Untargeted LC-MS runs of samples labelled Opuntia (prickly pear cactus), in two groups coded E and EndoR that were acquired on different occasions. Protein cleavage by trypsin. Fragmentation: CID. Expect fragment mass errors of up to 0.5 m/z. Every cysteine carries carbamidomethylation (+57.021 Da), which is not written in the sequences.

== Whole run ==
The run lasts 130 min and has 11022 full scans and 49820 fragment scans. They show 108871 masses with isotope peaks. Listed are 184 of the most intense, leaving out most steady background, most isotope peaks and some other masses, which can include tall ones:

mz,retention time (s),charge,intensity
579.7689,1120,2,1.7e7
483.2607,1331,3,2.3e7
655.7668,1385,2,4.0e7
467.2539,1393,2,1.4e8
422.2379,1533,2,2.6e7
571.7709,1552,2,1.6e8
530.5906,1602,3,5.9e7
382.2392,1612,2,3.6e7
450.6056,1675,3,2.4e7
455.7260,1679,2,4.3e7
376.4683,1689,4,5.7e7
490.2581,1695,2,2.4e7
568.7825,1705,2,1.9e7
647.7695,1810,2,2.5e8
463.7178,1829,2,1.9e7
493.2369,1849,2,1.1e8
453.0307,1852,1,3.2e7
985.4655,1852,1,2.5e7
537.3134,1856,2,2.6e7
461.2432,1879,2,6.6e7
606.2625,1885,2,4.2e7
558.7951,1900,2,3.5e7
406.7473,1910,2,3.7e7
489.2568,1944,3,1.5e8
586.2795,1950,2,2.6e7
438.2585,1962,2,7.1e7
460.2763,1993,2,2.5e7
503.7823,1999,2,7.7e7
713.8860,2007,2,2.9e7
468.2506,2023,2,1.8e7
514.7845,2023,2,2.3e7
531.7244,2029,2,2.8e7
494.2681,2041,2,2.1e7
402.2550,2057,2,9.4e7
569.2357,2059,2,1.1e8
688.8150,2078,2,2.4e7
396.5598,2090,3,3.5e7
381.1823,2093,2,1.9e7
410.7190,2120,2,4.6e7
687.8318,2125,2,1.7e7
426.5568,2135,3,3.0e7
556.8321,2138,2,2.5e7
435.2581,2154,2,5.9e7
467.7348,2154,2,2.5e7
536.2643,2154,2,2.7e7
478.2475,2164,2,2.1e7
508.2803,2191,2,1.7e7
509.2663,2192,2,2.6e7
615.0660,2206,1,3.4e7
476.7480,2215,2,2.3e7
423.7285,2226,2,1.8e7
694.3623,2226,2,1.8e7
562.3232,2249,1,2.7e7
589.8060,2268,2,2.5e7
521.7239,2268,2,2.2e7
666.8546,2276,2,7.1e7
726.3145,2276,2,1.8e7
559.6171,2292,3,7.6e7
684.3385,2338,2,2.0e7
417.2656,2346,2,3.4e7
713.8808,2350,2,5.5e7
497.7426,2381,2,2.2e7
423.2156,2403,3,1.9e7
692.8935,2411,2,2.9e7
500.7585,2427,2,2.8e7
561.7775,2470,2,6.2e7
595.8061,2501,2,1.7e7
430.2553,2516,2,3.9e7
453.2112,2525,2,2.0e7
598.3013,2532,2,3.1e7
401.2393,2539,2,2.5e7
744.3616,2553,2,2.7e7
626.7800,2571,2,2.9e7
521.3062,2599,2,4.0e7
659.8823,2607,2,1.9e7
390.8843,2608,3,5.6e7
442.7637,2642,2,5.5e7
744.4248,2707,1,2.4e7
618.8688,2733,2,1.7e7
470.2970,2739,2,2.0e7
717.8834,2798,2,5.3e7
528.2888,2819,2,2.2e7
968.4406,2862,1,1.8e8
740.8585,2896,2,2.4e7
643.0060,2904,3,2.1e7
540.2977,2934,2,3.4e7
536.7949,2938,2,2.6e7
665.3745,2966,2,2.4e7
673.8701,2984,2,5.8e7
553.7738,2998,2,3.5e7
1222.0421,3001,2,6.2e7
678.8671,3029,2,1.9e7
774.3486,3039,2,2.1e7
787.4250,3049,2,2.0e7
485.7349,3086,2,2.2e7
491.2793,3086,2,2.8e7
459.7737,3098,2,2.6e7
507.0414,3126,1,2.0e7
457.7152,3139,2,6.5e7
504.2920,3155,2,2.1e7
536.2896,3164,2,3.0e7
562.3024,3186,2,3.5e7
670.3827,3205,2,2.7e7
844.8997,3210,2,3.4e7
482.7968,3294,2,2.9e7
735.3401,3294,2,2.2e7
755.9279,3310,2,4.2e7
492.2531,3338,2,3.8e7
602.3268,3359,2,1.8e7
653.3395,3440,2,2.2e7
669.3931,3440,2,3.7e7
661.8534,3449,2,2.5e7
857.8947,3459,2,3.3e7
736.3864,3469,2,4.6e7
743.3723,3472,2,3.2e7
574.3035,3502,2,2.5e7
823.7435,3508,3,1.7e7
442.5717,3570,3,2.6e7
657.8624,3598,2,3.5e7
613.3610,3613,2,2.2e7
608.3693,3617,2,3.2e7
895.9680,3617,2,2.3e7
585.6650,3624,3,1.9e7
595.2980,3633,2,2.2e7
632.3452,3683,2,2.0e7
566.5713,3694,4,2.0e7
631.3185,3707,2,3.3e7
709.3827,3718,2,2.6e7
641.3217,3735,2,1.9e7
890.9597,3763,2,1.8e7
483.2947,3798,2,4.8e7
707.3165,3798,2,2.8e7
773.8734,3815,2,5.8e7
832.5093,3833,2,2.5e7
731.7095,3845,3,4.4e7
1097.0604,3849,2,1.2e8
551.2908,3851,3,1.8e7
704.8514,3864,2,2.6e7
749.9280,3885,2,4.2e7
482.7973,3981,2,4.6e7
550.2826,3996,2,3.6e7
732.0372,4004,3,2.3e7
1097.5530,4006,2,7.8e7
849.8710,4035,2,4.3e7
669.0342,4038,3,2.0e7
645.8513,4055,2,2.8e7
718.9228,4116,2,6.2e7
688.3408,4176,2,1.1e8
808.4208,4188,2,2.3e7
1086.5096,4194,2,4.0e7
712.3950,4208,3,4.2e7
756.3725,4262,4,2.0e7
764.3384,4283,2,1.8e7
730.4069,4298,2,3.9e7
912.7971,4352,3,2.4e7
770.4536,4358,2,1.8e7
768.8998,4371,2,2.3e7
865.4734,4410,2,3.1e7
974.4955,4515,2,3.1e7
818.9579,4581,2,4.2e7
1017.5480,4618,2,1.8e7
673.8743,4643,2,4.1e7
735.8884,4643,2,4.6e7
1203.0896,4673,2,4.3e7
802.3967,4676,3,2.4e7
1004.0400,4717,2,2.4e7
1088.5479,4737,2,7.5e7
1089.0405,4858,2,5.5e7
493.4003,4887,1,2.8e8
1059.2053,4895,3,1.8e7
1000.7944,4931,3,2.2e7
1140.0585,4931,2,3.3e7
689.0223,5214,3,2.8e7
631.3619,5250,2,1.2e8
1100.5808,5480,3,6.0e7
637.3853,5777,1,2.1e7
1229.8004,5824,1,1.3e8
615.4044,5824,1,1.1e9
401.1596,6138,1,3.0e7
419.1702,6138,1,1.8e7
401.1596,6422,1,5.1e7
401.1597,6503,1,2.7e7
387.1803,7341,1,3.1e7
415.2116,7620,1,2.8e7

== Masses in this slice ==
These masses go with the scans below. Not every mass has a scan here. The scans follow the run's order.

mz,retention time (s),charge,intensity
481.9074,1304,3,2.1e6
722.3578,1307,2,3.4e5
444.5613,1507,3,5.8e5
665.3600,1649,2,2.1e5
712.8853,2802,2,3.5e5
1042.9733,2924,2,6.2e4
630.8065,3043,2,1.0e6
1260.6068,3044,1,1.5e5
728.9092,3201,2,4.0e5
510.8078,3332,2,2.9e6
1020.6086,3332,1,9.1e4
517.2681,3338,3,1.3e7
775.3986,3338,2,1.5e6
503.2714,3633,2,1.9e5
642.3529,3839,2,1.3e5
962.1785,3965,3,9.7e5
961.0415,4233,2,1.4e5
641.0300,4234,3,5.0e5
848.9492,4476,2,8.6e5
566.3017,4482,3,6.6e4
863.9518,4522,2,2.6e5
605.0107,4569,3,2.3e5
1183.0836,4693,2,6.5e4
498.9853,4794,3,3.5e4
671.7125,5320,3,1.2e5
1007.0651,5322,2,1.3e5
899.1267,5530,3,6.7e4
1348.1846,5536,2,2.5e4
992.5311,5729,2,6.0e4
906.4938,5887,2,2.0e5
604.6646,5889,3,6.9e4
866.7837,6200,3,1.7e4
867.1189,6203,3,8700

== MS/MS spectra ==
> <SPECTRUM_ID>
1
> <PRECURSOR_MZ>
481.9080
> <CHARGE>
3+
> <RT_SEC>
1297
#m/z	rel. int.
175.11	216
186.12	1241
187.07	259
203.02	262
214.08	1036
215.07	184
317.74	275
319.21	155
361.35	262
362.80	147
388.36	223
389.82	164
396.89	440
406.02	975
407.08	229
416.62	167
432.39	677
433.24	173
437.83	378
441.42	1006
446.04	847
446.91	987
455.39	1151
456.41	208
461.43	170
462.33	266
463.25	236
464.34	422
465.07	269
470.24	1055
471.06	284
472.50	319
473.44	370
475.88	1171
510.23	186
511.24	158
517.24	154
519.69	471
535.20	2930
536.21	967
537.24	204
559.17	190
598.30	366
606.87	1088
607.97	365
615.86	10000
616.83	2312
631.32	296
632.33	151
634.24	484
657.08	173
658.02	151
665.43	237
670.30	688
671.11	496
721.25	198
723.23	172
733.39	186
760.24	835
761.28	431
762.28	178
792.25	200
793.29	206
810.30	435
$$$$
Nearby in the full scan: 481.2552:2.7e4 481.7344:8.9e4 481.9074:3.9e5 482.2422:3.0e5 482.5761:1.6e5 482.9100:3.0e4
Matches:
  NVIHGSDSVESATK [confident, 99%]
Peaks accounted for: 186.12 = a2 | 214.08 = b2 | 361.35 = y7^2 | 406.02 = y4 or b8^2 | 455.39 = b9^2 | 462.33 = y9^2 | 464.34 = b4 | 475.88 = precursor-H2O^3 | 519.69 = b10^2 | 535.20 = y5 | 536.21 = y5 M+1 | 606.87 = y12-H2O^2 | 615.86 = y12^2 | 634.24 = y6 | 665.43 = y13^2 | 792.25 = b8-H2O | 793.29 = b8-NH3 | 810.30 = b8

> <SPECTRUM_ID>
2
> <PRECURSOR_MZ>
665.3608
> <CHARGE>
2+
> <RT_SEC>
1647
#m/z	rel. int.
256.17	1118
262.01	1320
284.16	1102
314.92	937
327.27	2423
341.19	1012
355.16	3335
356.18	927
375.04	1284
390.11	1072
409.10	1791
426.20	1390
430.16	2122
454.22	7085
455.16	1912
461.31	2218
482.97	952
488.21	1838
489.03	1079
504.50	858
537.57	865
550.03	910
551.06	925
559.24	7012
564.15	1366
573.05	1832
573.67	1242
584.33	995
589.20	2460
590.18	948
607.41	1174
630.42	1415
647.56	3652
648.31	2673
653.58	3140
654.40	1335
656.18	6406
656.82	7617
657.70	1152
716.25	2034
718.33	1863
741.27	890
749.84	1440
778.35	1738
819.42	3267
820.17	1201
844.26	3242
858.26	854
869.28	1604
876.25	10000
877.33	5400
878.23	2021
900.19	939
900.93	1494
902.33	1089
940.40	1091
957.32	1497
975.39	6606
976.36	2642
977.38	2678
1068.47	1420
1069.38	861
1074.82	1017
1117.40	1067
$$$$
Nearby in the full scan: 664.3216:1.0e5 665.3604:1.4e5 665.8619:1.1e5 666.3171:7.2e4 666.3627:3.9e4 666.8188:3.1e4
Matches:
  LAAVVGTEQAQSR [confident, 99%]
Peaks accounted for: 256.17 = b3 | 262.01 = y2 | 355.16 = b4 | 356.18 = b4 M+1 | 390.11 = y3 | 426.20 = a5 | 454.22 = b5 | 455.16 = b5 M+1 | 461.31 = y4 | 488.21 = y9^2 | 584.33 = a7 | 589.20 = y5 | 590.18 = y5 M+1 | 656.18 = precursor-H2O^2 | 718.33 = y6 | 741.27 = b8 | 819.42 = y7 | 876.25 = y8 | 877.33 = y8 M+1 | 940.40 = b10 | 975.39 = y9 | 976.36 = y9 M+1 | 1068.47 = b11 | 1069.38 = b11 M+1

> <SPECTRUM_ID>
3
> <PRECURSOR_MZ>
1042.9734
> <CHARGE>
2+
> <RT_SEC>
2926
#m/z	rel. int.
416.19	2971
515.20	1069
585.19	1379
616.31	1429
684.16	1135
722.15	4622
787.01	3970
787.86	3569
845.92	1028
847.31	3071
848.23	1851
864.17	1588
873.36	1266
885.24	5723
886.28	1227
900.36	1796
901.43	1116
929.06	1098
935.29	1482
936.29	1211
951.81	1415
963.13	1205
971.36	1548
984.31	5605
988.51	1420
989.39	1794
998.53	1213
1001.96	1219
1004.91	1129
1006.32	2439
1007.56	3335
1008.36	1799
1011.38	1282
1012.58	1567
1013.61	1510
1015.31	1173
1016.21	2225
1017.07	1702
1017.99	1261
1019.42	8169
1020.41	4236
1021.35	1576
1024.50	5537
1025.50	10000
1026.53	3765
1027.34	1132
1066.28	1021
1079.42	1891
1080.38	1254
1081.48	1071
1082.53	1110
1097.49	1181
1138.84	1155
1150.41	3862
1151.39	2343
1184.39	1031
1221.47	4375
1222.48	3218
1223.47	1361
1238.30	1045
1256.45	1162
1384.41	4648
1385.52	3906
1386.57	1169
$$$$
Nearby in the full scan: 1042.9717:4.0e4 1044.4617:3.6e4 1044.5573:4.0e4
Matches:
  VEGSDNVYAMGDCATVIQR [confident, 99%]
Peaks accounted for: 416.19 = y3 | 515.20 = y4 | 585.19 = b6-NH3 | 616.31 = y5 | 684.16 = b7-NH3 | 847.31 = y7 | 848.23 = y7 M+1 | 864.17 = b8 | 900.36 = y16^2 | 929.06 = y17^2 | 935.29 = b9 | 1019.42 = y9 | 1020.41 = y9 M+1 | 1066.28 = b10 | 1150.41 = y10 | 1151.39 = y10 M+1 | 1221.47 = y11 | 1222.48 = y11 M+1 | 1238.30 = b12 | 1384.41 = y12 | 1385.52 = y12 M+1

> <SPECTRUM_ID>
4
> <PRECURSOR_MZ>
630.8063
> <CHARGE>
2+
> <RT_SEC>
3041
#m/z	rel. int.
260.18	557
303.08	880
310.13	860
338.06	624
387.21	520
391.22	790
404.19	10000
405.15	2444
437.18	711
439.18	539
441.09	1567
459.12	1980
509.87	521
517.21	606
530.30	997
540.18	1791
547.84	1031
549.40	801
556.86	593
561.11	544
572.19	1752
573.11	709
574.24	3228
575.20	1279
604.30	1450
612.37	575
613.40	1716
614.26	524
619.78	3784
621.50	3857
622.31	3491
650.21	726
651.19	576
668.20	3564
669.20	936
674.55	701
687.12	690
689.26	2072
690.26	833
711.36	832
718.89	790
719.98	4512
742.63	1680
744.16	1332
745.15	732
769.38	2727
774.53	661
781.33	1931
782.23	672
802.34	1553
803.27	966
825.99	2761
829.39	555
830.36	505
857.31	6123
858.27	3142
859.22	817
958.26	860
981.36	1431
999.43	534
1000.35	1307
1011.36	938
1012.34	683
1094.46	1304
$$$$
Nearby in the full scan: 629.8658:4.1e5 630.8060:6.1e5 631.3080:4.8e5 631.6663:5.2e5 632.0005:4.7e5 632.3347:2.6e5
Matches:
  [+42.0106]-AESELDGITQR [confident, 99%]
Peaks accounted for: 303.08 = y2 | 387.21 = y3-NH3 | 404.19 = y3 | 405.15 = y3 M+1 | 441.09 = b4-H2O | 459.12 = b4 | 509.87 = y9^2 | 517.21 = y4 | 572.19 = b5 | 573.11 = b5 M+1 | 574.24 = y5 | 575.20 = y5 M+1 | 621.50 = precursor-H2O^2 | 687.12 = b6 | 689.26 = y6 | 690.26 = y6 M+1 | 744.16 = b7 | 745.15 = b7 M+1 | 802.34 = y7 | 803.27 = y7 M+1 | 829.39 = a8 | 857.31 = b8 | 858.27 = b8 M+1 | 958.26 = b9

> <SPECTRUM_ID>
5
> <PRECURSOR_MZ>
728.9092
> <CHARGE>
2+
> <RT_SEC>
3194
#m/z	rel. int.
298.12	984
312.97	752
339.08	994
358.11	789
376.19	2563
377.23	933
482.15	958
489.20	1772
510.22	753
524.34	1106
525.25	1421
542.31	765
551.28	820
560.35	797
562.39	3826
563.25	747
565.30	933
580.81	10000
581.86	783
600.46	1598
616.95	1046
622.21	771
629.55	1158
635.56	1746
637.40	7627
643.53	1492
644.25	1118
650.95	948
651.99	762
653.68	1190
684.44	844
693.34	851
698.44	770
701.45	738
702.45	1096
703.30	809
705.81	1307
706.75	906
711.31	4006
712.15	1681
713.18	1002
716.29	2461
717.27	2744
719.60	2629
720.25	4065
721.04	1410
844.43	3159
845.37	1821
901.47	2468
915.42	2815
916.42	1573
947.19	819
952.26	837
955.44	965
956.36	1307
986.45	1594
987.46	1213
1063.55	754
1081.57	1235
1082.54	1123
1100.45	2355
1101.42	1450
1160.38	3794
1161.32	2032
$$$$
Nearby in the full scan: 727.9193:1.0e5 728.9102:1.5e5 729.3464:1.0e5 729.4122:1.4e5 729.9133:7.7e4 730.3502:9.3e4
Matches:
  GISVNAAQNLLGTAK [confident, 99%]
Peaks accounted for: 339.08 = b4-H2O | 358.11 = y4-H2O | 376.19 = y4 | 377.23 = y4 M+1 | 489.20 = y5 | 525.25 = b6-NH3 | 542.31 = b6 | 600.46 = y12^2 | 698.44 = y7-H2O | 716.29 = y7 | 844.43 = y8 | 845.37 = y8 M+1 | 915.42 = y9 | 916.42 = y9 M+1 | 986.45 = y10 | 987.46 = y10 M+1 | 1063.55 = b11-H2O | 1081.57 = b11 | 1100.45 = y11 | 1101.42 = y11 M+1

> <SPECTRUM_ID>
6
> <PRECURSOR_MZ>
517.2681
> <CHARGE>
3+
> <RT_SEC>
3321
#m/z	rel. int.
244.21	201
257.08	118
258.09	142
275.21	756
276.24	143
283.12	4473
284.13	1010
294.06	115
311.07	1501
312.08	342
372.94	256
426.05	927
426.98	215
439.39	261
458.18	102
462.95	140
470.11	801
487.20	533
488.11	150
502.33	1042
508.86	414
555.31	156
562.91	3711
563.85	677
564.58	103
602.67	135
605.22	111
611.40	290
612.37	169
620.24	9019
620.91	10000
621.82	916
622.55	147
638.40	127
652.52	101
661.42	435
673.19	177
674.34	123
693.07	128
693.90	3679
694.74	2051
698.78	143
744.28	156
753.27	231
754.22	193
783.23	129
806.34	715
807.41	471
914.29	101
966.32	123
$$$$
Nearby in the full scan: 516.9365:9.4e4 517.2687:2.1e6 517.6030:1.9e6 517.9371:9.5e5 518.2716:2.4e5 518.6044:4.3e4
Matches:
  YFDPLGLAADPDKK [confident, 99%]
Peaks accounted for: 244.21 = y4^2 | 275.21 = y2 | 283.12 = a2 | 311.07 = b2 | 372.94 = y7^2 | 426.05 = b3 | 426.98 = b3 M+1 | 439.39 = b8^2 | 470.11 = y4-NH3 | 487.20 = y4 | 488.11 = y4 M+1 | 562.91 = y11^2 | 611.40 = y12-H2O^2 | 620.24 = y12^2 | 693.90 = y13^2 | 806.34 = b7 | 807.41 = b7 M+1

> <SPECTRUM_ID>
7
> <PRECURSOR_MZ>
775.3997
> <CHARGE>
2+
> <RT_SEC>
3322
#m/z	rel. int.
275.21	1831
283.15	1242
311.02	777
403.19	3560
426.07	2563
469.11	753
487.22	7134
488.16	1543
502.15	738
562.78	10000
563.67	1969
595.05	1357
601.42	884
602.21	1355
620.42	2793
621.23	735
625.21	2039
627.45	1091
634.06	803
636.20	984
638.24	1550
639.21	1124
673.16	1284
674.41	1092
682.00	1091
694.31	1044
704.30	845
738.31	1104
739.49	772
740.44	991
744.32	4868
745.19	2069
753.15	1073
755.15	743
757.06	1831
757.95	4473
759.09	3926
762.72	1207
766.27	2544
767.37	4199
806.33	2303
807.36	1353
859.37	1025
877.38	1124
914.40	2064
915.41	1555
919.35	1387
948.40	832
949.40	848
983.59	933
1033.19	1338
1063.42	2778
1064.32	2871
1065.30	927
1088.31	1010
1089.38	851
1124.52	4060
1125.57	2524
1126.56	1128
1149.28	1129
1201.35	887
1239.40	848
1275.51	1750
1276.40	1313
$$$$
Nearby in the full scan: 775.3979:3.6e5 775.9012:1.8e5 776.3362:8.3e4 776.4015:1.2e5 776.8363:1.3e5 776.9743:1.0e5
Same neutral mass as scan 6, in a different charge state and at about the same time. Shared peaks include that scan's b2, b3, b7, y2, y4, y11^2 and y12^2.
Matches:
  YFDPLGLAADPDKK [confident, 99%]
Peaks accounted for: 275.21 = y2 | 283.15 = a2 | 311.02 = b2 | 426.07 = b3 | 469.11 = y4-H2O | 487.22 = y4 | 488.16 = y4 M+1 | 562.78 = y11^2 | 602.21 = y5 | 620.42 = y12^2 | 636.20 = b5 | 673.16 = y6 | 744.32 = y7 | 745.19 = y7 M+1 | 766.27 = precursor-H2O^2 | 767.37 = precursor-NH3^2 | 806.33 = b7 | 807.36 = b7 M+1 | 859.37 = b8-H2O | 877.38 = b8 | 914.40 = y9 | 915.41 = y9 M+1 | 948.40 = b9 | 1063.42 = b10 | 1124.52 = y11 | 1125.57 = y11 M+1 | 1275.51 = b12 | 1276.40 = b12 M+1

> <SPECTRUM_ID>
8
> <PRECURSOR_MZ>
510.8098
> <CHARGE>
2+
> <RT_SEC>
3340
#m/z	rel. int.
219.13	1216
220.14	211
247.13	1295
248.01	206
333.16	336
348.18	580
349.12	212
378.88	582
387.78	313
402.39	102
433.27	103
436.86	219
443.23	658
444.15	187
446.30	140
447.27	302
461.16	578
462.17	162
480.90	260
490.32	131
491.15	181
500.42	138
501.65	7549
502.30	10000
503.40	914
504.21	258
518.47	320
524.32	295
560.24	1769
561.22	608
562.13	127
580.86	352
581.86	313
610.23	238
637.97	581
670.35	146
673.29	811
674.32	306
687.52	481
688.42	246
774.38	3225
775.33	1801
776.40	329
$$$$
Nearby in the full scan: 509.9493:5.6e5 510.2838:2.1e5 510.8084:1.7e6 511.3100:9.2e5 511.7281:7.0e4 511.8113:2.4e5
Matches:
  VFTLGGLSVK [confident, 99%]
Peaks accounted for: 219.13 = a2 | 247.13 = b2 | 333.16 = y3 | 348.18 = b3 | 387.78 = y8^2 | 443.23 = b4-H2O | 444.15 = b4-H2O M+1 | 461.16 = b4 | 462.17 = b4 M+1 | 501.65 = precursor-H2O^2 | 560.24 = y6 | 561.22 = y6 M+1 | 670.35 = b7-H2O | 673.29 = y7 | 674.32 = y7 M+1 | 774.38 = y8

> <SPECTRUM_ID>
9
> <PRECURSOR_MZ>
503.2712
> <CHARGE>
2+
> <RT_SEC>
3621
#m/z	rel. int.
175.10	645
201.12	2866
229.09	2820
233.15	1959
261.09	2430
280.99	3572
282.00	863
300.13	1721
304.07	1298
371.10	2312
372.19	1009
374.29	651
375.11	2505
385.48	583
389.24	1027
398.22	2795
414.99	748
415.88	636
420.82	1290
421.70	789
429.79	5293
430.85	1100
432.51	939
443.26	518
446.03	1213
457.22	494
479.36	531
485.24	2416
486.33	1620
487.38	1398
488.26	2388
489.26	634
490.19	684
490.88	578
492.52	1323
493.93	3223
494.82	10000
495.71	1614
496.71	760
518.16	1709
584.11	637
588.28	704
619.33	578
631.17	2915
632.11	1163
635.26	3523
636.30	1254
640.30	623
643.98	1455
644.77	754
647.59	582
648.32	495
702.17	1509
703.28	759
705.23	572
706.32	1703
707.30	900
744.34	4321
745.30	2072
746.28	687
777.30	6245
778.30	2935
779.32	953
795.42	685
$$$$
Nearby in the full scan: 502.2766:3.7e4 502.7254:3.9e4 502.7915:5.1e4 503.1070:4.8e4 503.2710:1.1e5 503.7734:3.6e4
Matches:
  DIAAFLAER [confident, 99%]
Peaks accounted for: 175.10 = y1 | 201.12 = a2 | 229.09 = b2 | 300.13 = b3 | 304.07 = y2 | 371.10 = b4 | 375.11 = y3 | 389.24 = y7^2 | 488.26 = y4 | 489.26 = y4 M+1 | 490.19 = a5 | 493.93 = precursor-H2O^2 | 518.16 = b5 | 631.17 = b6 | 632.11 = b6 M+1 | 635.26 = y5 | 636.30 = y5 M+1 | 702.17 = b7 | 703.28 = b7 M+1 | 706.32 = y6 | 707.30 = y6 M+1 | 777.30 = y7 | 778.30 = y7 M+1

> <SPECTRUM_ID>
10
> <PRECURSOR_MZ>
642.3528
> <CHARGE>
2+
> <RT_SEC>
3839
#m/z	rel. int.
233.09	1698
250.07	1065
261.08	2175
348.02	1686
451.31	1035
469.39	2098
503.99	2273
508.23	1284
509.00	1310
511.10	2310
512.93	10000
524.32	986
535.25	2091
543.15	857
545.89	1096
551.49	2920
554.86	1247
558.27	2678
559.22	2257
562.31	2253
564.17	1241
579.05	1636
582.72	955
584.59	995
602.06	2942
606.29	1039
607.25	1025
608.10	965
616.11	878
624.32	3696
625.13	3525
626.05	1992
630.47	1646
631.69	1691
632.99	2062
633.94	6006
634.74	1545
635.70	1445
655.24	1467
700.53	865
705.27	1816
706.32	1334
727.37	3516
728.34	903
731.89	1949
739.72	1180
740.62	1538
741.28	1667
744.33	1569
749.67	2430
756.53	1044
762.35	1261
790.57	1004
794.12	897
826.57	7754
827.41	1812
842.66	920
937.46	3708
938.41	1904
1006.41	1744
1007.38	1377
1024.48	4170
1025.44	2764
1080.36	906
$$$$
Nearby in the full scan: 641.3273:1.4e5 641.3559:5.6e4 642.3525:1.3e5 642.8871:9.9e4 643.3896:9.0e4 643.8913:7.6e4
Matches:
  NYSTIVAFAIGK [fairly confident, 90%]
Peaks accounted for: 250.07 = a2 | 261.08 = b2-NH3 | 348.02 = b3-NH3 | 503.99 = y10^2 | 535.25 = y5 | 562.31 = b5-NH3 | 579.05 = b5 | 606.29 = y6 | 705.27 = y7 | 1006.41 = y10 | 1007.38 = y10 M+1 | 1080.36 = b10

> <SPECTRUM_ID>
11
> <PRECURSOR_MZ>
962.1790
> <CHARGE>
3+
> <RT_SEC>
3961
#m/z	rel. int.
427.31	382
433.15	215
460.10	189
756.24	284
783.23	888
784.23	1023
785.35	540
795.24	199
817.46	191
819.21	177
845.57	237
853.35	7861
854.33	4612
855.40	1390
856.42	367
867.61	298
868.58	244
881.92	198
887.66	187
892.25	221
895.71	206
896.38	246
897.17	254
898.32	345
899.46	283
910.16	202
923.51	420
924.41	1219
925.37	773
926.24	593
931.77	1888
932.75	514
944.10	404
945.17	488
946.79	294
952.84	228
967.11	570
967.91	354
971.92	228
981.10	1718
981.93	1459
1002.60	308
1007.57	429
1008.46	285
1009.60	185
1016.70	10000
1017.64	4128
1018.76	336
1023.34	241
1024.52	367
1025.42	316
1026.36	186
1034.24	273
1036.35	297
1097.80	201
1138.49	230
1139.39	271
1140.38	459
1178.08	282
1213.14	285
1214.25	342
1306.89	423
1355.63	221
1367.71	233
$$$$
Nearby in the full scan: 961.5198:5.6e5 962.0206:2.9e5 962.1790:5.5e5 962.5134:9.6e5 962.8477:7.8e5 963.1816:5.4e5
Matches:
  AAVAWEPNKPLVIEDVEVAPPQAGEVR [fairly confident, 90%]
Peaks accounted for: 460.10 = y4 | 756.24 = y7 | 853.35 = y8 | 924.41 = y9 | 925.37 = y9 M+1 | 931.77 = b17^2 | 981.10 = b18^2 | 1016.70 = b19^2 | 1213.14 = b23^2 | 1355.63 = b26^2

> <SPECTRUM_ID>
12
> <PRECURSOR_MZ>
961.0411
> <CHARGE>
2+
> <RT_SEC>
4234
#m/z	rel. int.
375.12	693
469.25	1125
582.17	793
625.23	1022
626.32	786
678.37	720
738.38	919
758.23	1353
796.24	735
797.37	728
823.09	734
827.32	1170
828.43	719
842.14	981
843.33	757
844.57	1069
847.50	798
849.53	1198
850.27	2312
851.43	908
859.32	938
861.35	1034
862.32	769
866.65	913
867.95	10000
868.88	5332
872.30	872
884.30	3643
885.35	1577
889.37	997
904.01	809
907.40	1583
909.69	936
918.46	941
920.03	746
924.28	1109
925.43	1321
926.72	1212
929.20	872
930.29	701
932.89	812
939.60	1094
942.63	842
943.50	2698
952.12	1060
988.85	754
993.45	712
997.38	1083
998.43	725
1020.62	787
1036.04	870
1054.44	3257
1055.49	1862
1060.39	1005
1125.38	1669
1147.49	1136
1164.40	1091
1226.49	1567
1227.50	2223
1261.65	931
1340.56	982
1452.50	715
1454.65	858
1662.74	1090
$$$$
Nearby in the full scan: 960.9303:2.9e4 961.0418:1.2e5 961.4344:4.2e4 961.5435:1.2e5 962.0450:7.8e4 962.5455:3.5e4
Matches:
  NLQLLLTAGIGSDHIDLK [confident, 99%]
Peaks accounted for: 375.12 = y3 | 469.25 = b4 | 582.17 = b5 | 625.23 = y5 | 678.37 = b6-NH3 | 796.24 = b7 | 827.32 = y7 | 828.43 = y7 M+1 | 847.50 = y16^2 | 849.53 = b8-H2O | 850.27 = b8-NH3 | 851.43 = b8-NH3 M+1 | 884.30 = y8 | 885.35 = y8 M+1 | 904.01 = y17^2 | 907.40 = b9-NH3 | 924.28 = b9 | 952.12 = precursor-H2O^2 | 997.38 = y9 | 998.43 = y9 M+1 | 1020.62 = b10-NH3 | 1054.44 = y10 | 1055.49 = y10 M+1 | 1125.38 = y11 | 1226.49 = y12

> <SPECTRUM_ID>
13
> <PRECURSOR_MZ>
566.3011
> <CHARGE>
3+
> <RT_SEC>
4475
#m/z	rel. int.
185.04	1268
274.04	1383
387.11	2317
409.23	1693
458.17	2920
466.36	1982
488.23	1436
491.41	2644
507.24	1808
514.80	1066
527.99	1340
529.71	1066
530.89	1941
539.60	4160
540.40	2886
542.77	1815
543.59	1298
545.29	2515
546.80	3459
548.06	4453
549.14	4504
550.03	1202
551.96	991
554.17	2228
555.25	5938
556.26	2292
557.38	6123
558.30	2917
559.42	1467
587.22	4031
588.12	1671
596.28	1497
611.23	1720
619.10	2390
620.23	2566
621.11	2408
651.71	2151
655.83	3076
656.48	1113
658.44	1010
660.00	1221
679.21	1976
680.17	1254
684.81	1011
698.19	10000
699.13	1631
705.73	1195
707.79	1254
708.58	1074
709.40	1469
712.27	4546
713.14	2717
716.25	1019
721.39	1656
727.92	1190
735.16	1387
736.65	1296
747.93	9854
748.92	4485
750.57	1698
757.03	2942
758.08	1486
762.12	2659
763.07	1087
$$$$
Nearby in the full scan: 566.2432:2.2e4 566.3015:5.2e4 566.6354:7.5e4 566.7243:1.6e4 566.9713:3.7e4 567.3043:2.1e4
Matches:
  ALASYLFNTEEALVR [confident, 99%]
Peaks accounted for: 185.04 = b2 | 274.04 = y2 | 387.11 = y3 | 409.23 = y7^2 | 458.17 = y4 | 466.36 = y8^2 | 491.41 = b9^2 | 539.60 = y9^2 | 546.80 = b10-H2O^2 | 587.22 = y5 | 588.12 = y5 M+1 | 596.28 = y10^2 | 619.10 = b6 | 620.23 = b11^2 | 655.83 = b12^2 | 712.27 = b13^2 | 716.25 = y6 | 721.39 = y12^2 | 757.03 = y13^2

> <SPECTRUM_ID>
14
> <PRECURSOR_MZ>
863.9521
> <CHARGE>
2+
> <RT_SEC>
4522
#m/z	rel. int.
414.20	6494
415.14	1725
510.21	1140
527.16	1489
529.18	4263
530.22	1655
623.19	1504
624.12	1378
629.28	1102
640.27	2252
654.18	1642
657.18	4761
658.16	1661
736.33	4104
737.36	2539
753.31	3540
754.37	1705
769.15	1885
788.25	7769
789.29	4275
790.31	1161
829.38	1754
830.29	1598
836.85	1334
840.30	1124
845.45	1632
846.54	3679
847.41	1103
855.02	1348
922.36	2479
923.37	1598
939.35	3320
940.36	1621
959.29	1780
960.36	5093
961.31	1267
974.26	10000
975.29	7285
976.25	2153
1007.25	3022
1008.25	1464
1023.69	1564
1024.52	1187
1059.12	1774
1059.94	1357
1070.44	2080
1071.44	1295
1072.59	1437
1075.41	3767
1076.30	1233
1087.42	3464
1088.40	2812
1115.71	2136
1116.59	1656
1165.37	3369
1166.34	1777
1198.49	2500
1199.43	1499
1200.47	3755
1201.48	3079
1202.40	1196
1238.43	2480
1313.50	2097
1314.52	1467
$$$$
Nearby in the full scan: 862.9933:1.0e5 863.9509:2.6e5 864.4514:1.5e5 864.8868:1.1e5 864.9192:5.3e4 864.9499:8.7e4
Matches:
  LENAVLLWMQDPAAR [confident, 99%]
Peaks accounted for: 414.20 = y4 | 415.14 = y4 M+1 | 510.21 = b5-NH3 | 527.16 = b5 | 529.18 = y5 | 530.22 = y5 M+1 | 623.19 = b6-NH3 | 640.27 = b6 | 657.18 = y6 | 658.16 = y6 M+1 | 736.33 = b7-NH3 | 737.36 = b7-NH3 M+1 | 753.31 = b7 | 754.37 = b7 M+1 | 788.25 = y7 | 789.29 = y7 M+1 | 855.02 = precursor-H2O^2 | 922.36 = b8-NH3 | 923.37 = b8-NH3 M+1 | 939.35 = b8 | 940.36 = b8 M+1 | 974.26 = y8 | 975.29 = y8 M+1 | 1070.44 = b9 | 1071.44 = b9 M+1 | 1087.42 = y9 | 1088.40 = y9 M+1 | 1198.49 = b10 | 1199.43 = b10 M+1 | 1200.47 = y10 | 1201.48 = y10 M+1 | 1313.50 = b11 | 1314.52 = b11 M+1

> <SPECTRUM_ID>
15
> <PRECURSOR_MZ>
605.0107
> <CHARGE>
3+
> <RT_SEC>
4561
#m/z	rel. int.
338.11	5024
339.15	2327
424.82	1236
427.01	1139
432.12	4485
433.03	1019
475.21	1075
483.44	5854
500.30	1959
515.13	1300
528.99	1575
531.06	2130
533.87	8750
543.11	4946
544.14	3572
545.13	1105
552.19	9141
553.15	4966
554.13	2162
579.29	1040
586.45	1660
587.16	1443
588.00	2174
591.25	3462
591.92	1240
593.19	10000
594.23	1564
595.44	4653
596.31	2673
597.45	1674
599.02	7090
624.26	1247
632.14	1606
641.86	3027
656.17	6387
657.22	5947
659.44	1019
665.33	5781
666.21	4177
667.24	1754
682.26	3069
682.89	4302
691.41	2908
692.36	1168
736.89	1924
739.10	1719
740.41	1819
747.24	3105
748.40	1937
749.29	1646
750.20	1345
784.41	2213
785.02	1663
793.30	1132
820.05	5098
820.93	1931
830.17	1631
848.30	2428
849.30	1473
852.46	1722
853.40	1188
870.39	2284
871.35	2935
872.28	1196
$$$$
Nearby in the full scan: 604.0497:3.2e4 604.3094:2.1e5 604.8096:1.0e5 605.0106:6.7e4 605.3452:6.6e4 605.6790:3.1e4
Matches:
  RGLIAIDLLTDTVDAAR [confident, 99%]
Peaks accounted for: 424.82 = y8^2 | 427.01 = b8^2 | 432.12 = y4 | 433.03 = y4 M+1 | 483.44 = b9^2 | 531.06 = y5 | 533.87 = b10^2 | 591.25 = b11^2 | 595.44 = y11^2 | 599.02 = precursor-H2O^3 | 624.26 = b6 | 632.14 = y6 | 641.86 = b12^2 | 691.41 = b13^2 | 747.24 = y7 | 748.40 = y7 M+1 | 784.41 = b15^2 | 820.05 = b16^2 | 848.30 = y8 | 849.30 = y8 M+1 | 852.46 = b8 | 853.40 = b8 M+1

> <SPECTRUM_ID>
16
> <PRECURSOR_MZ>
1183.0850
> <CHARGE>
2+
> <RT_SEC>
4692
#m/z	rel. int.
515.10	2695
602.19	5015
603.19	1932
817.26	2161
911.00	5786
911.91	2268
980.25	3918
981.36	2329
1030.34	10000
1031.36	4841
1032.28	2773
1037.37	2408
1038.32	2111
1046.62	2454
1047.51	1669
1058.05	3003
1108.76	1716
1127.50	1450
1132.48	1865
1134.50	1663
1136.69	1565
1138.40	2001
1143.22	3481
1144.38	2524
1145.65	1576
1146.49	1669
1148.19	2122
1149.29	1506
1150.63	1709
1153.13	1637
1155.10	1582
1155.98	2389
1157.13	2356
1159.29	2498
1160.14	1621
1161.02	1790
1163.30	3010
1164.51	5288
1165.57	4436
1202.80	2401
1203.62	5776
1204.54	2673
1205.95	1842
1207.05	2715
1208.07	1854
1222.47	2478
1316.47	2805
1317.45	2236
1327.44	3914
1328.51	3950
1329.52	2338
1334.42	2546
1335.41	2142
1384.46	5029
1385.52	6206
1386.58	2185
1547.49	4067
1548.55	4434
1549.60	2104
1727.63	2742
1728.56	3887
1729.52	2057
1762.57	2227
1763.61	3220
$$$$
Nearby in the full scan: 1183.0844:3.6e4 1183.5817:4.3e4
Matches:
  VGIFDADVYGPSLPTMVSPENR via the M+1 peak [leaning, 70%]
  VGIFDADVYGPSLPTMVNPESR via the M+1 peak [doubtful, 20%]
Peaks accounted for under the best match: 515.10 = y4 | 602.19 = y5 | 817.26 = b8 | 980.25 = b9 | 981.36 = b9 M+1 | 1030.34 = y9 | 1031.36 = y9 M+1 | 1037.37 = b10 | 1134.50 = b11 | 1143.22 = y10 | 1144.38 = y10 M+1 | 1316.47 = b13-H2O | 1317.45 = b13-H2O M+1 | 1327.44 = y12 | 1328.51 = y12 M+1 | 1334.42 = b13 | 1335.41 = b13 M+1 | 1384.46 = y13 | 1547.49 = y14 | 1548.55 = y14 M+1 | 1762.57 = b17

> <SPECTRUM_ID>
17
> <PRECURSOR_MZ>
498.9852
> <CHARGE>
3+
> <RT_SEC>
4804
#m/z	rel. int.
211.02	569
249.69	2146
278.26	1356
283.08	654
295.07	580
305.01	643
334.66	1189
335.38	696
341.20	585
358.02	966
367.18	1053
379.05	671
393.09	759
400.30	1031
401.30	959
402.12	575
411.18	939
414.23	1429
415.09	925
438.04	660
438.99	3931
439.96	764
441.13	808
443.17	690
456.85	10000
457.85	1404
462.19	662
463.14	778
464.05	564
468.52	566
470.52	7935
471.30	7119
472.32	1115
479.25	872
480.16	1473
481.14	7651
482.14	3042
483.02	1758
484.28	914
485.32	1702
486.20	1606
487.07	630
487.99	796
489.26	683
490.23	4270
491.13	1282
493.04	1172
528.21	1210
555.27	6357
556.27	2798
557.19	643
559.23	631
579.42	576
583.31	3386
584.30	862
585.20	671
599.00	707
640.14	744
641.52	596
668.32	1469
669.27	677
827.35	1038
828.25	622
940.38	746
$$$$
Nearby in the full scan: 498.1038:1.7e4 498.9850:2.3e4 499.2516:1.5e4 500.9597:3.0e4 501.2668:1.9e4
Matches:
  LKDLLPFLGPLLR [confident, 99%]
Peaks accounted for: 249.69 = y4^2 | 278.26 = y5^2 | 334.66 = y6^2 | 414.23 = b7^2 | 456.85 = y8^2 | 470.52 = b8^2 or b4 | 490.23 = b9-H2O^2 | 493.04 = precursor-H2O^3 | 555.27 = y5 | 556.27 = y5 M+1 | 583.31 = b5 | 584.30 = b5 M+1 | 668.32 = y6 | 669.27 = y6 M+1 | 827.35 = b7 | 828.25 = b7 M+1 | 940.38 = b8

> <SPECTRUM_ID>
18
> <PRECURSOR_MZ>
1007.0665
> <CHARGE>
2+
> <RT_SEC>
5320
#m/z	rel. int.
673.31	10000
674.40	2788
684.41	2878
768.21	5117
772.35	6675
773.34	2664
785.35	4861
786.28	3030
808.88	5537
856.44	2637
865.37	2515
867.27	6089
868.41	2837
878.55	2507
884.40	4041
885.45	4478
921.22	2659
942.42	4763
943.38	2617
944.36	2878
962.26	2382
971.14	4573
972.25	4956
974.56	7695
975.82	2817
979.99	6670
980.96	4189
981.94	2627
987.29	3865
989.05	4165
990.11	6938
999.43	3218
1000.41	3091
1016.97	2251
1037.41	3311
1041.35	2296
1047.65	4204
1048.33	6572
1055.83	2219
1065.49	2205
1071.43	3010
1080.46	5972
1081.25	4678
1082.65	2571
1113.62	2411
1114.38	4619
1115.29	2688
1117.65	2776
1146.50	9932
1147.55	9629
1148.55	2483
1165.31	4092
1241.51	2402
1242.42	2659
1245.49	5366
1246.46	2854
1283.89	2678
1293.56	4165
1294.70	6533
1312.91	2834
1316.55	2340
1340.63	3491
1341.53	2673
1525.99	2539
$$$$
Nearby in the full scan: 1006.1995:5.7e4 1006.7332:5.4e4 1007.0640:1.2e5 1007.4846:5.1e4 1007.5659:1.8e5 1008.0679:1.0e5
Matches:
  AVLNPMAAVFGGIVGQEVIK [confident, 99%]
Peaks accounted for: 673.31 = y6 | 674.40 = y6 M+1 | 768.21 = b8 | 772.35 = y7 | 773.34 = y7 M+1 | 856.44 = y17-H2O^2 | 865.37 = y17^2 | 867.27 = b9 | 885.45 = y8 | 942.42 = y9 | 943.38 = y9 M+1 | 999.43 = y10 | 1071.43 = b11 | 1146.50 = y11 | 1241.51 = b13 | 1245.49 = y12 | 1246.46 = y12 M+1 | 1316.55 = y13 | 1340.63 = b14 | 1341.53 = b14 M+1

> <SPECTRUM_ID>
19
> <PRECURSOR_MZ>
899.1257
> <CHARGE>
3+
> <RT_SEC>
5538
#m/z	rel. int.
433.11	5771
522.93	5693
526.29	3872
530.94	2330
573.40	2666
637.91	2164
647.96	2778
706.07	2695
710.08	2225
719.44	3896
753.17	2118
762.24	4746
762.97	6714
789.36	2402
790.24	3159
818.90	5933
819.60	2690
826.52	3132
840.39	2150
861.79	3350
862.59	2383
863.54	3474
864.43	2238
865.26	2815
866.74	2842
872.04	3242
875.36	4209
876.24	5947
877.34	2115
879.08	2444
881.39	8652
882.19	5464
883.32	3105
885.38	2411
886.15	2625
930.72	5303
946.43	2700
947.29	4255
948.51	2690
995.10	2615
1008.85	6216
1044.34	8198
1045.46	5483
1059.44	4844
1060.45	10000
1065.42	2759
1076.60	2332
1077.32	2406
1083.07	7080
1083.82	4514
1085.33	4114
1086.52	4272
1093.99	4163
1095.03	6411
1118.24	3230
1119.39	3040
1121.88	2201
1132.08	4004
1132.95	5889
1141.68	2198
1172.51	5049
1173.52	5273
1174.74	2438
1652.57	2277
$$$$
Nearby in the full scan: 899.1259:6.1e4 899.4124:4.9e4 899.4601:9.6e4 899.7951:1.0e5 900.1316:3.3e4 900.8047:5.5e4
Matches:
  AIDLLYDAALISSGFTPENPAQFGGK [fairly confident, 90%]
Peaks accounted for: 526.29 = b5 | 573.40 = y11^2 | 762.24 = y15^2 | 818.90 = y16^2 | 826.52 = b16^2 | 875.36 = b8 or y17^2 | 946.43 = b9 or y19^2 | 947.29 = y9 | 995.10 = y20-H2O^2 | 1044.34 = y10 | 1045.46 = y10 M+1 | 1059.44 = b10 | 1076.60 = y21-H2O^2 | 1085.33 = y21^2 | 1172.51 = b11

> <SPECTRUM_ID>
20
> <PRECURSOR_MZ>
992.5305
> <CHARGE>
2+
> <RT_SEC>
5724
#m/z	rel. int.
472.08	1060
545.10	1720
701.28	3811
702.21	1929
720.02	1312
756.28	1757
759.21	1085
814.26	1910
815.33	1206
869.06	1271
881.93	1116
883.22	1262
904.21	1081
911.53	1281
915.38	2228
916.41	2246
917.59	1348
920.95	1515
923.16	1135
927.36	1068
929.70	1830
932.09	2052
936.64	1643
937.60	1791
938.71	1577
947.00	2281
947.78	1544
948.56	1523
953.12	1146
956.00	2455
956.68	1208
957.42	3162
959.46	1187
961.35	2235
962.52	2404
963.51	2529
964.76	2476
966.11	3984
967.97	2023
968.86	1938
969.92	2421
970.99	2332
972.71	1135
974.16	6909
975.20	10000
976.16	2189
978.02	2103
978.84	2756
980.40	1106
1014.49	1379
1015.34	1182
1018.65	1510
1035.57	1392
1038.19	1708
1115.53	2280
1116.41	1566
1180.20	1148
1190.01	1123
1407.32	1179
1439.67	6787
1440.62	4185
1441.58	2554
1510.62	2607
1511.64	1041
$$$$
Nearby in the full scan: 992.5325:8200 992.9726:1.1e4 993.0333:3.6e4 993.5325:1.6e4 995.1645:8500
Matches:
  MNDIAPNLTSLIGEIVGAR [fairly confident, 90%]
Peaks accounted for: 545.10 = b5 | 701.28 = y7 | 702.21 = y7 M+1 | 756.28 = b7 | 814.26 = y8 | 815.33 = y8 M+1 | 927.36 = y9 | 1014.49 = y10 | 1115.53 = y11 | 1116.41 = y11 M+1 | 1439.67 = y14 | 1440.62 = y14 M+1 | 1510.62 = y15 | 1511.64 = y15 M+1

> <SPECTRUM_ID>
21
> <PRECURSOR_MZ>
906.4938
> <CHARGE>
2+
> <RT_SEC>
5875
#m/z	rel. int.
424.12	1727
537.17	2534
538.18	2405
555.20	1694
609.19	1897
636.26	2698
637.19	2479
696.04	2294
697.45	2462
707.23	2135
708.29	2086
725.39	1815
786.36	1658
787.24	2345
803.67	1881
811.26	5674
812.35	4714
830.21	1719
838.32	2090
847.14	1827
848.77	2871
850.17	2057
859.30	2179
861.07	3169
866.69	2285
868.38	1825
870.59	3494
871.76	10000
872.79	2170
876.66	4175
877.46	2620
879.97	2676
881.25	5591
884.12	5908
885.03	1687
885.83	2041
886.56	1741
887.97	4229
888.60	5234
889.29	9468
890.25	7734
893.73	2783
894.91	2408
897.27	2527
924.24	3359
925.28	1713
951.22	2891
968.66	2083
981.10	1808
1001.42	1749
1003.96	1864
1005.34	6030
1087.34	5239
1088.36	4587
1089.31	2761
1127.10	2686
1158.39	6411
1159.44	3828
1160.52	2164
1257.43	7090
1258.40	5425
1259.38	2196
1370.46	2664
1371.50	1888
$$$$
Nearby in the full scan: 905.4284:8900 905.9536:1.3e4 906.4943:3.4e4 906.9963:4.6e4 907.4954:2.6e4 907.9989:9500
Matches:
  TIGGLIVAYLDSSFLDK [confident, 99%]
Peaks accounted for: 424.12 = b5-H2O | 537.17 = b6-H2O | 555.20 = b6 | 609.19 = y5 | 636.26 = b7-H2O | 707.23 = b8-H2O | 725.39 = b8 | 811.26 = y7 | 897.27 = precursor-H2O^2 | 924.24 = y8 | 925.28 = y8 M+1 | 1001.42 = b10 | 1087.34 = y9 | 1088.36 = y9 M+1 | 1158.39 = y10 | 1159.44 = y10 M+1 | 1257.43 = y11 | 1258.40 = y11 M+1 | 1370.46 = y12 | 1371.50 = y12 M+1

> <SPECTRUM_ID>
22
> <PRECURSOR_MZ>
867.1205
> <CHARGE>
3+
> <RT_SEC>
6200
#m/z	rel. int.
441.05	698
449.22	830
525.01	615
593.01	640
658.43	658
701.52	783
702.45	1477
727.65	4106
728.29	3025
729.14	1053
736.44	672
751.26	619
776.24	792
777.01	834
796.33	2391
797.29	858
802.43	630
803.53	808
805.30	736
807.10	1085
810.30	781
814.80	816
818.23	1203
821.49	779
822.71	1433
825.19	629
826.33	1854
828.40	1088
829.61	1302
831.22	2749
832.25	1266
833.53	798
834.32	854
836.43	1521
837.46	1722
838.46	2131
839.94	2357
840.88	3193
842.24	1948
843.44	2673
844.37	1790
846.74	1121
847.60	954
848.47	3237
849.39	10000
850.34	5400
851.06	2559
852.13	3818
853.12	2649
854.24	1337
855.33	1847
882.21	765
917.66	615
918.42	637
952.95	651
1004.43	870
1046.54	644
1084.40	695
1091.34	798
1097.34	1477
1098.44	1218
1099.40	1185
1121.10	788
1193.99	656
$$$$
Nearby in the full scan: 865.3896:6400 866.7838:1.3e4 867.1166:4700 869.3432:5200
Matches:
  CSTDETAALVLQLVPVIMMELHK via the M+1 peak [leaning, 65%]
  none of these [doubtful, 35%]
Peaks accounted for: 593.01 = b5 | 776.24 = y13^2 | 818.23 = b8-H2O | 836.43 = b8 | 849.39 = b16^2 | 882.21 = y15^2 | 917.66 = y16^2 | 952.95 = y17^2 | 1097.34 = y9 | 1098.44 = y9 M+1

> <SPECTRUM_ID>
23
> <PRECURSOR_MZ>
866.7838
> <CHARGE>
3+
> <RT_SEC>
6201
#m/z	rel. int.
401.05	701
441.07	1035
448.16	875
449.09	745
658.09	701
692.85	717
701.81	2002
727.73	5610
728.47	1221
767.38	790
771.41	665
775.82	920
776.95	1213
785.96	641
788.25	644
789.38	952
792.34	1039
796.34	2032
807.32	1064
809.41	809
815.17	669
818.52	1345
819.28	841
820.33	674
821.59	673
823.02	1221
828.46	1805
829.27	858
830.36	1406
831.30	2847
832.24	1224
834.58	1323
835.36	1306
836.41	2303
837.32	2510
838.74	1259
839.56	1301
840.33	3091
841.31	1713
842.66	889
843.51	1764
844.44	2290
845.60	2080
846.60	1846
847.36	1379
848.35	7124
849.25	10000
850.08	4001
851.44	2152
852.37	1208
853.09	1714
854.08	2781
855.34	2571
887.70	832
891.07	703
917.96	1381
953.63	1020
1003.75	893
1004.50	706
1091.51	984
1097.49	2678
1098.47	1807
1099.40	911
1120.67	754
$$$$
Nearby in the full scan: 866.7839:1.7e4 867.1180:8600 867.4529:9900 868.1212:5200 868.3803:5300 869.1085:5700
Matches:
  CSTDETAALVLQLVPVIMMELHK [fairly confident, 90%]
Peaks accounted for: 692.85 = b13-H2O^2 | 701.81 = b13^2 | 771.41 = y6-NH3 | 775.82 = y13^2 | 788.25 = y6 | 836.41 = b8 | 840.33 = b16-H2O^2 | 849.25 = b16^2 | 1003.75 = y18^2 | 1097.49 = y9 | 1098.47 = y9 M+1

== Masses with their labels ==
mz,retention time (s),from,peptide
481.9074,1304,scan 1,NVIHGSDSVESATK
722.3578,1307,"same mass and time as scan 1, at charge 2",NVIHGSDSVESATK
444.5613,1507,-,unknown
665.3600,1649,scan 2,LAAVVGTEQAQSR
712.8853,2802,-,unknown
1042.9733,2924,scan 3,VEGSDNVYAMGDCATVIQR
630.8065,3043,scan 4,[+42.0106]-AESELDGITQR
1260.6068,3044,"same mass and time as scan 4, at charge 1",[+42.0106]-AESELDGITQR
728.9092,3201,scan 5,GISVNAAQNLLGTAK
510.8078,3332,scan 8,VFTLGGLSVK
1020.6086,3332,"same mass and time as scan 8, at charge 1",VFTLGGLSVK
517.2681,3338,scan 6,YFDPLGLAADPDKK
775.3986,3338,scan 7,YFDPLGLAADPDKK
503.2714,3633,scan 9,DIAAFLAER
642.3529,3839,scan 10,NYSTIVAFAIGK
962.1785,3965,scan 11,AAVAWEPNKPLVIEDVEVAPPQAGEVR
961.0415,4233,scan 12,NLQLLLTAGIGSDHIDLK
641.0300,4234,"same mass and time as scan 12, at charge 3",NLQLLLTAGIGSDHIDLK
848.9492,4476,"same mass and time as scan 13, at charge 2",ALASYLFNTEEALVR
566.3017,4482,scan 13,ALASYLFNTEEALVR
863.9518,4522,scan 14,LENAVLLWMQDPAAR
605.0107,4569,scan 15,RGLIAIDLLTDTVDAAR
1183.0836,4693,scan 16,VGIFDADVYGPSLPTMVSPENR via the M+1 peak (uncertain)
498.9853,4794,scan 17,LKDLLPFLGPLLR
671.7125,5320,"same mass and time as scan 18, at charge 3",AVLNPMAAVFGGIVGQEVIK
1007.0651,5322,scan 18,AVLNPMAAVFGGIVGQEVIK
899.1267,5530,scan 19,AIDLLYDAALISSGFTPENPAQFGGK
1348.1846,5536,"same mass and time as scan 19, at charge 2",AIDLLYDAALISSGFTPENPAQFGGK
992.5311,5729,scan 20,MNDIAPNLTSLIGEIVGAR
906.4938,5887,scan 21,TIGGLIVAYLDSSFLDK
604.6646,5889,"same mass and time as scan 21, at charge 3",TIGGLIVAYLDSSFLDK
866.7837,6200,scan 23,CSTDETAALVLQLVPVIMMELHK
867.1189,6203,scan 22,CSTDETAALVLQLVPVIMMELHK via the M+1 peak (uncertain)